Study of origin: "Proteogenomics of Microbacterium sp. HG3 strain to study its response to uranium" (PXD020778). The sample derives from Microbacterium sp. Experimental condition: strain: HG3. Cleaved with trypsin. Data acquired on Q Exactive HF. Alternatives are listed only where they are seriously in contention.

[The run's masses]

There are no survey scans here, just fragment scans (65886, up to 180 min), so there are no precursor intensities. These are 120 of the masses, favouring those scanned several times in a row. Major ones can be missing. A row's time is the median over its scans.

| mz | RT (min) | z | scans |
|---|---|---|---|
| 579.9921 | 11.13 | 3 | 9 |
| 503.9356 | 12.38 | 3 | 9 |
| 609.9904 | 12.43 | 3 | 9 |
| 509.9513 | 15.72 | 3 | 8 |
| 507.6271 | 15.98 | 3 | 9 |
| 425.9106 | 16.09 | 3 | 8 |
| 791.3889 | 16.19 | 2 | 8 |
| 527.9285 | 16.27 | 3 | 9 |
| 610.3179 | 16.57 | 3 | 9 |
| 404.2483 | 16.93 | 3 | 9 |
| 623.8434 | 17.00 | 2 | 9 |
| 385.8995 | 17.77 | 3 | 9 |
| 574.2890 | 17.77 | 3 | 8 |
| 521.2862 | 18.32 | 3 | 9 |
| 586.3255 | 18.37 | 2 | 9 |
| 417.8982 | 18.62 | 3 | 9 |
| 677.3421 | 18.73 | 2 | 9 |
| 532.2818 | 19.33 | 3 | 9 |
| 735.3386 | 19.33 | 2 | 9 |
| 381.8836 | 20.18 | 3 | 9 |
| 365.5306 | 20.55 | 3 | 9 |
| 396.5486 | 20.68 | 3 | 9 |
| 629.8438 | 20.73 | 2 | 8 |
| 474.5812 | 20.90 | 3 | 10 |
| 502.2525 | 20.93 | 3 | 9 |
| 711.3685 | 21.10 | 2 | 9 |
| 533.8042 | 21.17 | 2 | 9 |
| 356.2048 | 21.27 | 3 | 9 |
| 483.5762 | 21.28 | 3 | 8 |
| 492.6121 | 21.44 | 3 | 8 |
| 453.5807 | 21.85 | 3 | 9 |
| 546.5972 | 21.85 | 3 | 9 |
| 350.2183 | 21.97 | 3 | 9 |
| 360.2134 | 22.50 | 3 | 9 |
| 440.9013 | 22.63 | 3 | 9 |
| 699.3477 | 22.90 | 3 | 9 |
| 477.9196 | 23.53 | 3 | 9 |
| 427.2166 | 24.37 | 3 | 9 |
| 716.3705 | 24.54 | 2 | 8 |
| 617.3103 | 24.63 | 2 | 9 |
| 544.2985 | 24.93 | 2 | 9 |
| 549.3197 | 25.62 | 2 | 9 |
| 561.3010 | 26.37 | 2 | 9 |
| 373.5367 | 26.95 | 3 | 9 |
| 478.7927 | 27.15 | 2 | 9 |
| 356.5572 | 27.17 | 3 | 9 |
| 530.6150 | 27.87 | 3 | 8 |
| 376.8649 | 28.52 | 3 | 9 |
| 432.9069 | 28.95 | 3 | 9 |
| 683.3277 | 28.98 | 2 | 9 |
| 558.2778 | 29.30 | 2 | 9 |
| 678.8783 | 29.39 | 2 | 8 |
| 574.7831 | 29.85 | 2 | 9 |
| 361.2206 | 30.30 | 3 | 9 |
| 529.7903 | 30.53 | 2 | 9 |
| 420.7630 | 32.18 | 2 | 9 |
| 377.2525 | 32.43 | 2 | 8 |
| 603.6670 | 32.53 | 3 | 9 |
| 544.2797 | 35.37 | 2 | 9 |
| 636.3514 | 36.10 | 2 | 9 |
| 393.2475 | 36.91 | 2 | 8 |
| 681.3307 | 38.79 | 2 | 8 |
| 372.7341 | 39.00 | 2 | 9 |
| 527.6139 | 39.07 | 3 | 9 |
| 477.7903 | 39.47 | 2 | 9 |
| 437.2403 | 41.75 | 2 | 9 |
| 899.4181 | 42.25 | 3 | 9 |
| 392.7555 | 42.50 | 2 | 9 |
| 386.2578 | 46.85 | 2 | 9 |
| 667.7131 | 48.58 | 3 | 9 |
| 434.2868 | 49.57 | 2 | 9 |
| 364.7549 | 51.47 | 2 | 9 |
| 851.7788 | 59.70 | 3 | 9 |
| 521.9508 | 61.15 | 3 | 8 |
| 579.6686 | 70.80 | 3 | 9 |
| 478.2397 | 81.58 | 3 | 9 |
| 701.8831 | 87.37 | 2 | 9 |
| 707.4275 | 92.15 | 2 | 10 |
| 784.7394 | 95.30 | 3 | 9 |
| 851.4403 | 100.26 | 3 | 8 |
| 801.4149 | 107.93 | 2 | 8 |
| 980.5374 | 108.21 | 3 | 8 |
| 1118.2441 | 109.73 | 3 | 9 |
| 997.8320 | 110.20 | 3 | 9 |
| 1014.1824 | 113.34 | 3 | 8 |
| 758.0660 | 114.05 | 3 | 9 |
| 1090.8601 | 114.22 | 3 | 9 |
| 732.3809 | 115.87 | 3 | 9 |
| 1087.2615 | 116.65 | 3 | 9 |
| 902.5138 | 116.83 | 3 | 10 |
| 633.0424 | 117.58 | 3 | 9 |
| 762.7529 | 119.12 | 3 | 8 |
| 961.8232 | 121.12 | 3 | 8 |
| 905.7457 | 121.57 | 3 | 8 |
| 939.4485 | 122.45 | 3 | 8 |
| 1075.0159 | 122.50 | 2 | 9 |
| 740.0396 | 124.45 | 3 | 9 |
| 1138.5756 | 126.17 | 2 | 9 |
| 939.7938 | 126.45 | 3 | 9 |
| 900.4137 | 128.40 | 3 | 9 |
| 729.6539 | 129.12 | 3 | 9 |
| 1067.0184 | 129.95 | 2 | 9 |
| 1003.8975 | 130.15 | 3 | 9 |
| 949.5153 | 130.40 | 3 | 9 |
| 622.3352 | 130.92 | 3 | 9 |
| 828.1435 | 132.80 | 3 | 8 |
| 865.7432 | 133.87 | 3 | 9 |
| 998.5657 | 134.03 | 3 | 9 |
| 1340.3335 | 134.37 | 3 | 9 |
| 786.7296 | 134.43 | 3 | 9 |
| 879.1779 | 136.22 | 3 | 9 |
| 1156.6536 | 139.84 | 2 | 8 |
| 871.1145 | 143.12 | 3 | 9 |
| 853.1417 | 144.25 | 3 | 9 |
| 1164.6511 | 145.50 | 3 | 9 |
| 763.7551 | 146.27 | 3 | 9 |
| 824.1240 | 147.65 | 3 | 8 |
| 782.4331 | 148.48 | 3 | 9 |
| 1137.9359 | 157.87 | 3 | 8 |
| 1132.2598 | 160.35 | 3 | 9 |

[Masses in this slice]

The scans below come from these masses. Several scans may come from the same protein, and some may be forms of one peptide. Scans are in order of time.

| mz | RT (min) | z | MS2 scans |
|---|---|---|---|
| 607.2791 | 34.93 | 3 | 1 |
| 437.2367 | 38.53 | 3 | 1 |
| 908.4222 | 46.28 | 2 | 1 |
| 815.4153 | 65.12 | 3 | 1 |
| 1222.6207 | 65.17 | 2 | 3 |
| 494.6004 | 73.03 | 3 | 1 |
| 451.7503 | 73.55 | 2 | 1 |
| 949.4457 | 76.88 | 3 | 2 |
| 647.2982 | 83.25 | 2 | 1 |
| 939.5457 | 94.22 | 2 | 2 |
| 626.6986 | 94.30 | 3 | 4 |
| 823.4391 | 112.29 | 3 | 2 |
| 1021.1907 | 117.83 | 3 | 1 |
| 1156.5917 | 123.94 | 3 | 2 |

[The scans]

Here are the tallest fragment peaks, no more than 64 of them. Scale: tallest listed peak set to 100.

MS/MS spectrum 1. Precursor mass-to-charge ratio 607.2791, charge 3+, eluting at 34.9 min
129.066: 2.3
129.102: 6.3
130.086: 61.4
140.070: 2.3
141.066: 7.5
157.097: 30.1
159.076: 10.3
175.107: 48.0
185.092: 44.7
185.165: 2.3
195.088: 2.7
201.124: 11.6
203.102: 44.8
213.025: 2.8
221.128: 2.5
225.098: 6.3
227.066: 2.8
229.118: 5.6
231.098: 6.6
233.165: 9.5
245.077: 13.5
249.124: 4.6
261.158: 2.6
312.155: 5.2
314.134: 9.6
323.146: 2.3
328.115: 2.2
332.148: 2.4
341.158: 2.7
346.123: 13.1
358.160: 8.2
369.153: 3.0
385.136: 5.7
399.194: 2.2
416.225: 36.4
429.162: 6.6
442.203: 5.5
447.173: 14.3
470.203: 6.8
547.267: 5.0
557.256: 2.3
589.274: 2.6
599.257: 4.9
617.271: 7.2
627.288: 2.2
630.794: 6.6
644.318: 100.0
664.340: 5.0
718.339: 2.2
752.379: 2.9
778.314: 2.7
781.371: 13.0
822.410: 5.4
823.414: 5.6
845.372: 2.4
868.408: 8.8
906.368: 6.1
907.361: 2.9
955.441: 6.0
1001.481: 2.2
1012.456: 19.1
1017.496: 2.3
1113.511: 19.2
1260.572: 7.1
Top candidate: TTEDIFTGSSHPMPSGR
Conf.: near certain, 99%
Peak annotations: y4 = 416.225, y5 = 547.267, y6 = 644.318, y7 = 781.371, y8 = 868.408, y9 = 955.441, y10 = 1012.456, y11 = 1113.511, y11 2+ = 557.256, y12 = 1260.572, y12 2+ = 630.794, b2 = 203.102, b3 = 332.148, b4 = 447.173, y4-NH3 = 399.194, y6-NH3 = 627.288, b2-H2O = 185.092, b3-H2O = 314.134, b4-H2O = 429.162, a2 = 175.107, int(TG-H2O) = 141.066, int(TG) = 159.076, int(DI-CO) = 201.124, int(FT-CO) = 221.128, int(SH) = 225.098, int(ED-H2O) = 227.066, int(DI) = 229.118, int(TE) = 231.098, int(IF-CO) = 233.165, int(ED) = 245.077, int(FT) = 249.124, int(IF) = 261.158, int(TED-H2O) = 328.115, int(TED) = 346.123, int(EDI) = 358.160, int(GSSH) = 369.153, int(PMPSG) = 470.203

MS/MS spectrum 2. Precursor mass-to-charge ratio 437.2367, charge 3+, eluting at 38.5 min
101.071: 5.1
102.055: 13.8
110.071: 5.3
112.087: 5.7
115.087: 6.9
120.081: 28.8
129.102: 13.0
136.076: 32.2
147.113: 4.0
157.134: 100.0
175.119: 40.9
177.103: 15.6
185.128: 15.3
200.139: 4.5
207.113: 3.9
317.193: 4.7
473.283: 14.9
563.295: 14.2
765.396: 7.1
Top candidate: ALGFRYEGLQR
Conf.: toss-up, 60%
Runners-up: anything else - toss-up, 40%
Peak annotations: y1 = 175.119, y4 = 473.283, y6 = 765.396, y9 2+ = 563.295, b2 = 185.128, a2 = 157.134, Q immonium = 101.071, E immonium = 102.055, R-NH3 immonium = 112.087, F immonium = 120.081, Y immonium = 136.076

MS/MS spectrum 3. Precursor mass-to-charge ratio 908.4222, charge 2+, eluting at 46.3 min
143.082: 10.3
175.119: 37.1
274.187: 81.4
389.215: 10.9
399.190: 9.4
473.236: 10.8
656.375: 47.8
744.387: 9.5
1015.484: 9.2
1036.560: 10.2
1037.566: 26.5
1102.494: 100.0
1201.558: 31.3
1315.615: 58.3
Top candidate: AASDGVNVSDEDGPIDVR
Conf.: near certain, 99%
Peak annotations: y1 = 175.119, y2 = 274.187, y3 = 389.215, y6 = 656.375, y9 = 1015.484, y10 = 1102.494, y11 = 1201.558, y12 = 1315.615, b2 = 143.082

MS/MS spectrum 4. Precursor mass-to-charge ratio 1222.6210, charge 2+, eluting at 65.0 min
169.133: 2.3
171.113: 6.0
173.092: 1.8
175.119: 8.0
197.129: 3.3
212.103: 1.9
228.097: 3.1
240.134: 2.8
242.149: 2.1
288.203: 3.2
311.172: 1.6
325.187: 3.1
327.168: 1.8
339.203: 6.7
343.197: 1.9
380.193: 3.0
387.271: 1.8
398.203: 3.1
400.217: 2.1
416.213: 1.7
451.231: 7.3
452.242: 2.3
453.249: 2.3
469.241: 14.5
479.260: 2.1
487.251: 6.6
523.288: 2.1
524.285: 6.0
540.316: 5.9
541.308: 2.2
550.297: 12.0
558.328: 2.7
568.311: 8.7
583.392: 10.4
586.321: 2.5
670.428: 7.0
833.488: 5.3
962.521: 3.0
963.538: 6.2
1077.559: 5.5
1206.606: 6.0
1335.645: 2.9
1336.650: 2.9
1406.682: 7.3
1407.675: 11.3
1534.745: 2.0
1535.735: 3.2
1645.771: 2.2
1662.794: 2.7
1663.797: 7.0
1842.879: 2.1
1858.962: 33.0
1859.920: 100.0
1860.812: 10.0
Top candidate: AVATGSVPVQQAEEDEYSPVVIR
Conf.: near certain, 99%
Peak annotations: y1 = 175.119, y2 = 288.203, y3 = 387.271, y5 = 583.392, y6 = 670.428, y7 = 833.488, y8 = 962.521, y9 = 1077.559, y10 = 1206.606, y11 = 1335.645, y12 = 1406.682, y13 = 1534.745, y14 = 1662.794, b2 = 171.113, b3 = 242.149, b4 = 343.197, b5 = 400.217, b6 = 487.251, b7 = 586.321, y14-NH3 = 1645.771, b4-H2O = 325.187, b6-H2O = 469.241, b7-H2O = 568.311, a7 = 558.328, int(PVQQ) = 453.249, int(PVQQA) = 524.285, y11 iso1 = 1336.650, y12 iso1 = 1407.675

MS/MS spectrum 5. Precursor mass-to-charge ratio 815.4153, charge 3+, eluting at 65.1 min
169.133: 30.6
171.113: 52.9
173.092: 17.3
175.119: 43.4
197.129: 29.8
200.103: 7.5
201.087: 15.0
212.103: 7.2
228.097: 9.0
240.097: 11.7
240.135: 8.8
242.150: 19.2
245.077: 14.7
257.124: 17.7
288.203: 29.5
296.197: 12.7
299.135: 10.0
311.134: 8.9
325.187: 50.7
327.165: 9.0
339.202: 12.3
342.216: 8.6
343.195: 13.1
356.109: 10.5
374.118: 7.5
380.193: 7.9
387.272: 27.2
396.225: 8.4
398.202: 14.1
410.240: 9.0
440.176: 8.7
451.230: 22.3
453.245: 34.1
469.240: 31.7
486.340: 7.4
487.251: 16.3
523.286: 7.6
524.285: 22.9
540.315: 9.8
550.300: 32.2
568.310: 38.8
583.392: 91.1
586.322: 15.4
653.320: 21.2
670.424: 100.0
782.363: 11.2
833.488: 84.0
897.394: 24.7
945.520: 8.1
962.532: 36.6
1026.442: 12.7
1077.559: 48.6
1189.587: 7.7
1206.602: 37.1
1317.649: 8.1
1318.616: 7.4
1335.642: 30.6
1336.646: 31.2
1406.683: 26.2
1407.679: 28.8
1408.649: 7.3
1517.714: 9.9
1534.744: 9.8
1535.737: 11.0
The same neutral mass as scan 4, at another charge and at about the same time. Shared peaks include that scan's y6, y7, y8, y9, y10, y11, y12 and y13.
Top candidate: AVATGSVPVQQAEEDEYSPVVIR
Conf.: near certain, 99%
Peak annotations: y1 = 175.119, y2 = 288.203, y3 = 387.272, y4 = 486.340, y5 = 583.392, y6 = 670.424, y7 = 833.488, y8 = 962.532, y9 = 1077.559, y10 = 1206.602, y11 = 1335.642, y12 = 1406.683, y13 = 1534.744, b2 = 171.113, b3 = 242.150, b4 = 343.195, b6 = 487.251, b7 = 586.322, y11-NH3 = 1318.616, y13-NH3 = 1517.714, b4-H2O = 325.187, b6-H2O = 469.240, b7-H2O = 568.310, int(VP-CO) = 169.133, int(AT) = 173.092, int(VP) = 197.129, int(QA) = 200.103, int(AE) = 201.087, int(ED) = 245.077, int(QQ) = 257.124, int(VPV) = 296.197, int(EED-H2O) = 356.109, int(EED) = 374.118, int(PVQQ) = 453.245, int(PVQQA) = 524.285, y11 iso1 = 1336.646, y12 iso1 = 1407.679, y13 iso1 = 1535.737

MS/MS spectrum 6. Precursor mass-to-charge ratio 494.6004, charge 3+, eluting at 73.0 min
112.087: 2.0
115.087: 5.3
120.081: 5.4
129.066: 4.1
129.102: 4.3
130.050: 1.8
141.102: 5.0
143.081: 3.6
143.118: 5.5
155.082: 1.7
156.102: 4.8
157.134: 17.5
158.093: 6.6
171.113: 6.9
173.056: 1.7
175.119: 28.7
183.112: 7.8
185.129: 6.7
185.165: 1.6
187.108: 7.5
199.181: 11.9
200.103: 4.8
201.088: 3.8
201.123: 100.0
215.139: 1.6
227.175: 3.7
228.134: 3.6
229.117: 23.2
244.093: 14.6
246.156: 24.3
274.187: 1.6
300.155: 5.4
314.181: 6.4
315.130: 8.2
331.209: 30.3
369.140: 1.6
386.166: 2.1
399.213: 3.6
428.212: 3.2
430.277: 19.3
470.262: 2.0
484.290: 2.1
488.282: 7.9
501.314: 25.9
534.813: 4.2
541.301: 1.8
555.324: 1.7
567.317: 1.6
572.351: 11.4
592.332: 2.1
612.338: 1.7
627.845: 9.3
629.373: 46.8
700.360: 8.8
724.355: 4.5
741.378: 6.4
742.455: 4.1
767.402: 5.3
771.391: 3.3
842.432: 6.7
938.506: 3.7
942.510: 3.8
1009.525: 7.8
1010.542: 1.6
Top candidate: ALLDGAVASWVSHR
Conf.: very likely, 90%
Peak annotations: y1 = 175.119, y3 = 399.213, y6 = 771.391, y7 = 842.432, b2 = 185.129, b5 = 470.262, b6 = 541.301, y1-NH3 = 158.093, a2 = 157.134, R-NH3 immonium = 112.087
Further peaks fit a co-eluting peptide: LLNEAAEIGAAVGVR (3+), giving b2 = 227.175, y2 = 274.187, y3 = 331.209, y4 = 430.277, y5 = 501.314, y6 = 572.351, b6 = 612.338, y7 = 629.373, b7 = 741.378, y8 = 742.455

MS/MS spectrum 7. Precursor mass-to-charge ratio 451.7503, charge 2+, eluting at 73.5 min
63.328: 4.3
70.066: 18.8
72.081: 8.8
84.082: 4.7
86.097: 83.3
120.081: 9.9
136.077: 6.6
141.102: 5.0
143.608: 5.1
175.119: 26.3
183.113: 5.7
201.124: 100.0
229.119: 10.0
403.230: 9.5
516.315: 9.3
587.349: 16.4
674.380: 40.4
Top candidate: DLSALLDR
Conf.: likely, 75%
Runners-up: DISAILDR - long shot, 20%
Peak annotations for the first candidate: y1 = 175.119, y3 = 403.230, y4 = 516.315, y5 = 587.349, y6 = 674.380, b2 = 229.119, a2 = 201.124, L/I immonium = 86.097

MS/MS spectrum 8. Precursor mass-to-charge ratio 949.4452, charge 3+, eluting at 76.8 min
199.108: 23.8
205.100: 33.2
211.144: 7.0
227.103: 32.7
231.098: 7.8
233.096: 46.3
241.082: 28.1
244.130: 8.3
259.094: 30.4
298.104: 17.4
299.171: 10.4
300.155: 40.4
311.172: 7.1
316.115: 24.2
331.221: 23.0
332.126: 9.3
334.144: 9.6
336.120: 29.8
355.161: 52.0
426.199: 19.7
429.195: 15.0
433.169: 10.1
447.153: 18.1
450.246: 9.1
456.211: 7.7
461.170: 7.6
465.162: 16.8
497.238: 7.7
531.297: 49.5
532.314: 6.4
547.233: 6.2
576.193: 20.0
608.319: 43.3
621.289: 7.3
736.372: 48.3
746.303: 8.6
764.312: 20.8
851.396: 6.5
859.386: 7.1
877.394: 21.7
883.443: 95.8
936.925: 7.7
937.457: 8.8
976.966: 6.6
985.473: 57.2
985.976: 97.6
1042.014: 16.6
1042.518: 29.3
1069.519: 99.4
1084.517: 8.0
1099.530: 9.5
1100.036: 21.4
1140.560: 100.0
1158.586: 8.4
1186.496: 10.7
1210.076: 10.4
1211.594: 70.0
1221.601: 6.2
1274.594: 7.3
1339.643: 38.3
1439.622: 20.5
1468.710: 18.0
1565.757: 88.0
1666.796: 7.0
Top candidate: GIEEGYDLPPEAENNVWSLSDAERR
Conf.: very likely, 90%
Peak annotations: y2 = 331.221, y4 = 531.297, y17 2+ = 985.473, y18 2+ = 1042.014, y19 2+ = 1099.530, b3 = 300.155, b4 = 429.195, b7 = 764.312, b8 = 877.394, y17-NH3 2+ = 976.966, b7-H2O = 746.303, b8-H2O = 859.386, y17 2+ iso1 = 985.976, y18 2+ iso1 = 1042.518, y19 2+ iso1 = 1100.036

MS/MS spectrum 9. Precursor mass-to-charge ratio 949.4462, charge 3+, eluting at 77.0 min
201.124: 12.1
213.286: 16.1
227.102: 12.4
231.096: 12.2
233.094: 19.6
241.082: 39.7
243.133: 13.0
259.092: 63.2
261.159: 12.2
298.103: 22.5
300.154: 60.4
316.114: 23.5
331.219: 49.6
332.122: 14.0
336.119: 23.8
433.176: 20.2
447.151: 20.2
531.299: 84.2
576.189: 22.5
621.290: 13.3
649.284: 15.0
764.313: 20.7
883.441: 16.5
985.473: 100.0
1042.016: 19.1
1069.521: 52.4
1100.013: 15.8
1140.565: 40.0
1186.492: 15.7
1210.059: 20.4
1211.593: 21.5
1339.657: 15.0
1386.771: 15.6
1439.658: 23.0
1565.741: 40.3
The same precursor as scan 8 and at about the same time. The peaks in common include scan 8's b3, b7, y2, y4, y17 2+ and y18 2+.
Top candidate: GIEEGYDLPPEAENNVWSLSDAERR
Conf.: very likely, 90%
Peak annotations: y2 = 331.219, y4 = 531.299, y17 2+ = 985.473, y18 2+ = 1042.016, b3 = 300.154, b6 = 649.284, b7 = 764.313, a6 = 621.290, int(EEG-H2O) = 298.103, int(EEG) = 316.114, int(GYD) = 336.119

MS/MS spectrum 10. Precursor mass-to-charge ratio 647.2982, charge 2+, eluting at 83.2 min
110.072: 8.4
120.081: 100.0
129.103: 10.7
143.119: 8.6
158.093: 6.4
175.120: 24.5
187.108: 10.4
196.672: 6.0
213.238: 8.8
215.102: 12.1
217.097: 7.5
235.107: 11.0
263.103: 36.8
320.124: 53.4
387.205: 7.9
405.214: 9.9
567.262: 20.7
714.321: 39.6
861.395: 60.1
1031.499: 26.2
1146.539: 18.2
Top candidate: FDGLFFSSSMR
Conf.: near certain, 99%
Peak annotations: y1 = 175.120, y5 = 567.262, y6 = 714.321, y7 = 861.395, y9 = 1031.499, y10 = 1146.539, b2 = 263.103, b3 = 320.124, y1-NH3 = 158.093, a2 = 235.107, F immonium = 120.081

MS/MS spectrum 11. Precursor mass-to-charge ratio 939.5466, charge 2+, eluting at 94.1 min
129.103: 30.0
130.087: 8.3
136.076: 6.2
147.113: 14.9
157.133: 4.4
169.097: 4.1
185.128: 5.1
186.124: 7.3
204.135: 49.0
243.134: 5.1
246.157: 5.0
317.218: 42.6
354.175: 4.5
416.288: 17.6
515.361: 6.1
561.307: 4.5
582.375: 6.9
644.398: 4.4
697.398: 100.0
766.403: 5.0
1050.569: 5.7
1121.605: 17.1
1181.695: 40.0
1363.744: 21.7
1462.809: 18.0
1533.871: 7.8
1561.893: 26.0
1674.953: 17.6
Top candidate: RALAGLDPQQALEVVLGK
Conf.: near certain, 99%
Peak annotations: y1 = 147.113, y2 = 204.135, y3 = 317.218, y4 = 416.288, y5 = 515.361, y6 = 644.398, y11 = 1181.695, b6 = 582.375, b7 = 697.398, b10 = 1050.569, b11 = 1121.605, b11 2+ = 561.307, b13 = 1363.744, b14 = 1462.809, b15 = 1561.893, b16 = 1674.953, y1-H2O = 129.103, y1-NH3 = 130.087, y2-H2O = 186.124, a15 = 1533.871, int(AL-CO) = 157.133, int(AL) = 185.128, int(LE) = 243.134, int(PQQ) = 354.175

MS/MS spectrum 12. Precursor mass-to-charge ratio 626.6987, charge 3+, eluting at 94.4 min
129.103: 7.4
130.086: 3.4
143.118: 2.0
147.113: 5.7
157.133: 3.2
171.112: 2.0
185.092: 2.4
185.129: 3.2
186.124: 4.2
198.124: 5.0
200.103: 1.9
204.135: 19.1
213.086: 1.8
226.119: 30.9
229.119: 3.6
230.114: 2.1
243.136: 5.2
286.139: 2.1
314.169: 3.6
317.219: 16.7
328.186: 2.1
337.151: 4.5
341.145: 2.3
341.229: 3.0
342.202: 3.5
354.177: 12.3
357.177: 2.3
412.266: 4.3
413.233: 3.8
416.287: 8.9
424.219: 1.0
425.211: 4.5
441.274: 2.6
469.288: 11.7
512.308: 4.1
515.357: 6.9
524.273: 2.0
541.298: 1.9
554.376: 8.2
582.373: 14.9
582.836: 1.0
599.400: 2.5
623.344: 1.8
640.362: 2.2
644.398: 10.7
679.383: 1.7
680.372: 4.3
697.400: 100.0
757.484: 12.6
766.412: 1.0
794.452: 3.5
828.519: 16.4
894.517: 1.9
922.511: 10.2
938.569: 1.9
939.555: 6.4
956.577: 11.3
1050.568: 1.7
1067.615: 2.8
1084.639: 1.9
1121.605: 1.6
Same neutral mass as scan 11, at another charge and at about the same time. Shared peaks include scan 11's b10, b11, y1, y2, y3, y4, y5 and y6.
Top candidate: RALAGLDPQQALEVVLGK
Conf.: near certain, 99%
Peak annotations: y1 = 147.113, y2 = 204.135, y3 = 317.219, y4 = 416.287, y5 = 515.357, y6 = 644.398, y7 = 757.484, y8 = 828.519, y9 = 956.577, y10 = 1084.639, b3 = 341.229, b4 = 412.266, b5 = 469.288, b6 = 582.373, b7 = 697.400, b8 = 794.452, b9 = 922.511, b10 = 1050.568, b11 = 1121.605, y1-H2O = 129.103, y1-NH3 = 130.086, y2-H2O = 186.124, y9-H2O = 938.569, y9-NH3 = 939.555, y10-NH3 = 1067.615, y11-NH3 2+ = 582.836, b4-NH3 2+ = 198.124, b7-H2O = 679.383, b7-NH3 = 680.372, a6 = 554.376, a9 = 894.517, int(GL-CO) = 143.118, int(AL-CO) = 157.133, int(GL) = 171.112, int(DP-CO) = 185.092, int(AL) = 185.129, int(QA) = 200.103, int(DP) = 213.086, int(PQ) = 226.119, int(LD) = 229.119, int(LE) = 243.136, int(GLD) = 286.139, int(ALE) = 314.169, int(EVV) = 328.186, int(DPQ) = 341.145, int(LEV) = 342.202, int(PQQ) = 354.177, int(AGLD) = 357.177, int(PQQA) = 425.211, int(LEVV) = 441.274

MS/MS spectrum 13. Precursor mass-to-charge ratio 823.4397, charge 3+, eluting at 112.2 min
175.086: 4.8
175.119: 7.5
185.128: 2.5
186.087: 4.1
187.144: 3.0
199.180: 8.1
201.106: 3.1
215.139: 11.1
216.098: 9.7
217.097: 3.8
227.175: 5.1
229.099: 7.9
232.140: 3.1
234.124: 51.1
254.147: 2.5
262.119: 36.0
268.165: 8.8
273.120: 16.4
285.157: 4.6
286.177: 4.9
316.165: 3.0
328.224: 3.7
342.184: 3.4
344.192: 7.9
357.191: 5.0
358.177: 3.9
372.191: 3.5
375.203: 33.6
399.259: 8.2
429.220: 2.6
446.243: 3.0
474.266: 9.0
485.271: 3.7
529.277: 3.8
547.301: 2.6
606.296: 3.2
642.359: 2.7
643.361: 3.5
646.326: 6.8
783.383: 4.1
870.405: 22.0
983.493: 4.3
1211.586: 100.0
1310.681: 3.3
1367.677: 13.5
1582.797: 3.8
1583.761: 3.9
Top candidate: NFLATLLLSQGVPMISHGDELGR
Conf.: near certain, 99%
Peak annotations: y1 = 175.119, y2 = 232.140, y4 = 474.266, y7 = 783.383, y8 = 870.405, y9 = 983.493, y11 = 1211.586, y11 2+ = 606.296, y13 = 1367.677, b2 = 262.119, b3 = 375.203, b4 = 446.243, b3-H2O = 357.191, b3-NH3 = 358.177, b4-NH3 = 429.220, b5-H2O = 529.277, b6-H2O = 642.359, a2 = 234.124, int(LA) = 185.128, int(QG) = 186.087, int(TL-CO) = 187.144, int(LL-CO) = 199.180, int(PM-CO) = 201.106, int(TL) = 215.139, int(SQ) = 216.098, int(LL) = 227.175, int(PM) = 229.099, int(LAT-H2O) = 268.165, int(SQG) = 273.120, int(QGV) = 285.157, int(LAT) = 286.177, int(TLL) = 328.224, int(PMI) = 342.184, int(SQGV) = 372.191, int(LATL) = 399.259

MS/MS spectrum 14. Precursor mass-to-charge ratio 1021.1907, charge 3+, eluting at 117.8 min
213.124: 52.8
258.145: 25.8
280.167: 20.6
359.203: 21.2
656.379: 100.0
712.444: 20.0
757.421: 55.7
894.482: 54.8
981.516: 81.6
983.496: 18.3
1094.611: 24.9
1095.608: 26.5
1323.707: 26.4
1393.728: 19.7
Top candidate: SAVPSLTEFEHAAQSLAEVISHTPSLPSR
Conf.: very likely, 90%
Peak annotations: y3 = 359.203, y5 2+ = 280.167, y6 = 656.379, y7 = 757.421, y8 = 894.482, y9 = 981.516, y10 = 1094.611, y13 = 1393.728, b3 = 258.145, y10 iso1 = 1095.608

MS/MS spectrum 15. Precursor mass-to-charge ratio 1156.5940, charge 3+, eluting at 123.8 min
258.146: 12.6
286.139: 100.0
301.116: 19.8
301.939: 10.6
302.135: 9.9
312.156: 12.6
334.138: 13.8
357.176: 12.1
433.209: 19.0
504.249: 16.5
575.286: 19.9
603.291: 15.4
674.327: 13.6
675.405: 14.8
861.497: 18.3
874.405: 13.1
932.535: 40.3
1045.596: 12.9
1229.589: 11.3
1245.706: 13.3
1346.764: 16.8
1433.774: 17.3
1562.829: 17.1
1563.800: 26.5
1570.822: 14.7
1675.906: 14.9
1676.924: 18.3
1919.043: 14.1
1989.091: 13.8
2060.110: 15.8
Top candidate: DAVFAAETPDYVQAAEILESTEALASVTAVKEK as its M+1 isotope
Conf.: very likely, 90%
Peak annotations: y6 = 675.405, y8 = 861.497, y9 = 932.535, y12 = 1245.706, y13 = 1346.764, y14 = 1433.774, y15 = 1562.829, y16 = 1675.906, y19 = 1989.091, y20 = 2060.110, b3 = 286.139, b4 = 433.209, b5 = 504.249, b6 = 575.286, a3 = 258.146, int(AET) = 302.135

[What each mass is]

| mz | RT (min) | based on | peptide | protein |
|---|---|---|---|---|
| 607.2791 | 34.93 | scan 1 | TTEDIFTGSSHPMPSGR | - |
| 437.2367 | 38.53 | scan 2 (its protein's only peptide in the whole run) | ALGFRYEGLQR (uncertain) | GNAT family N-acetyltransferase (A0AAJ5SHK7), if the peptide is right (rests on one peptide) |
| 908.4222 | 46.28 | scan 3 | AASDGVNVSDEDGPIDVR | - |
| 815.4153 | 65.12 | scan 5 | AVATGSVPVQQAEEDEYSPVVIR | - |
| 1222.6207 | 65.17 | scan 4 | AVATGSVPVQQAEEDEYSPVVIR | - |
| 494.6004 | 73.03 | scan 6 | ALLDGAVASWVSHR | - |
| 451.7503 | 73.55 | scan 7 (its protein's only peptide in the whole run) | DLSALLDR (I or L uncertain) | Heavy metal translocating P-type ATPase (A0ACD4B2K4) (rests on one peptide) |
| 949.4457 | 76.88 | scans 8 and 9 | GIEEGYDLPPEAENNVWSLSDAERR | - |
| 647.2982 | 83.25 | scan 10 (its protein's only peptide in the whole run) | FDGLFFSSSMR | pstA (rests on one peptide) |
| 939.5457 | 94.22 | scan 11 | RALAGLDPQQALEVVLGK | - |
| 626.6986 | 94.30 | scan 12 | RALAGLDPQQALEVVLGK | - |
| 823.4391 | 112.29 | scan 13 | NFLATLLLSQGVPMISHGDELGR | - |
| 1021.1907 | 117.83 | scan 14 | SAVPSLTEFEHAAQSLAEVISHTPSLPSR | - |
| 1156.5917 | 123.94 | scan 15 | DAVFAAETPDYVQAAEILESTEALASVTAVKEK as its M+1 isotope | - |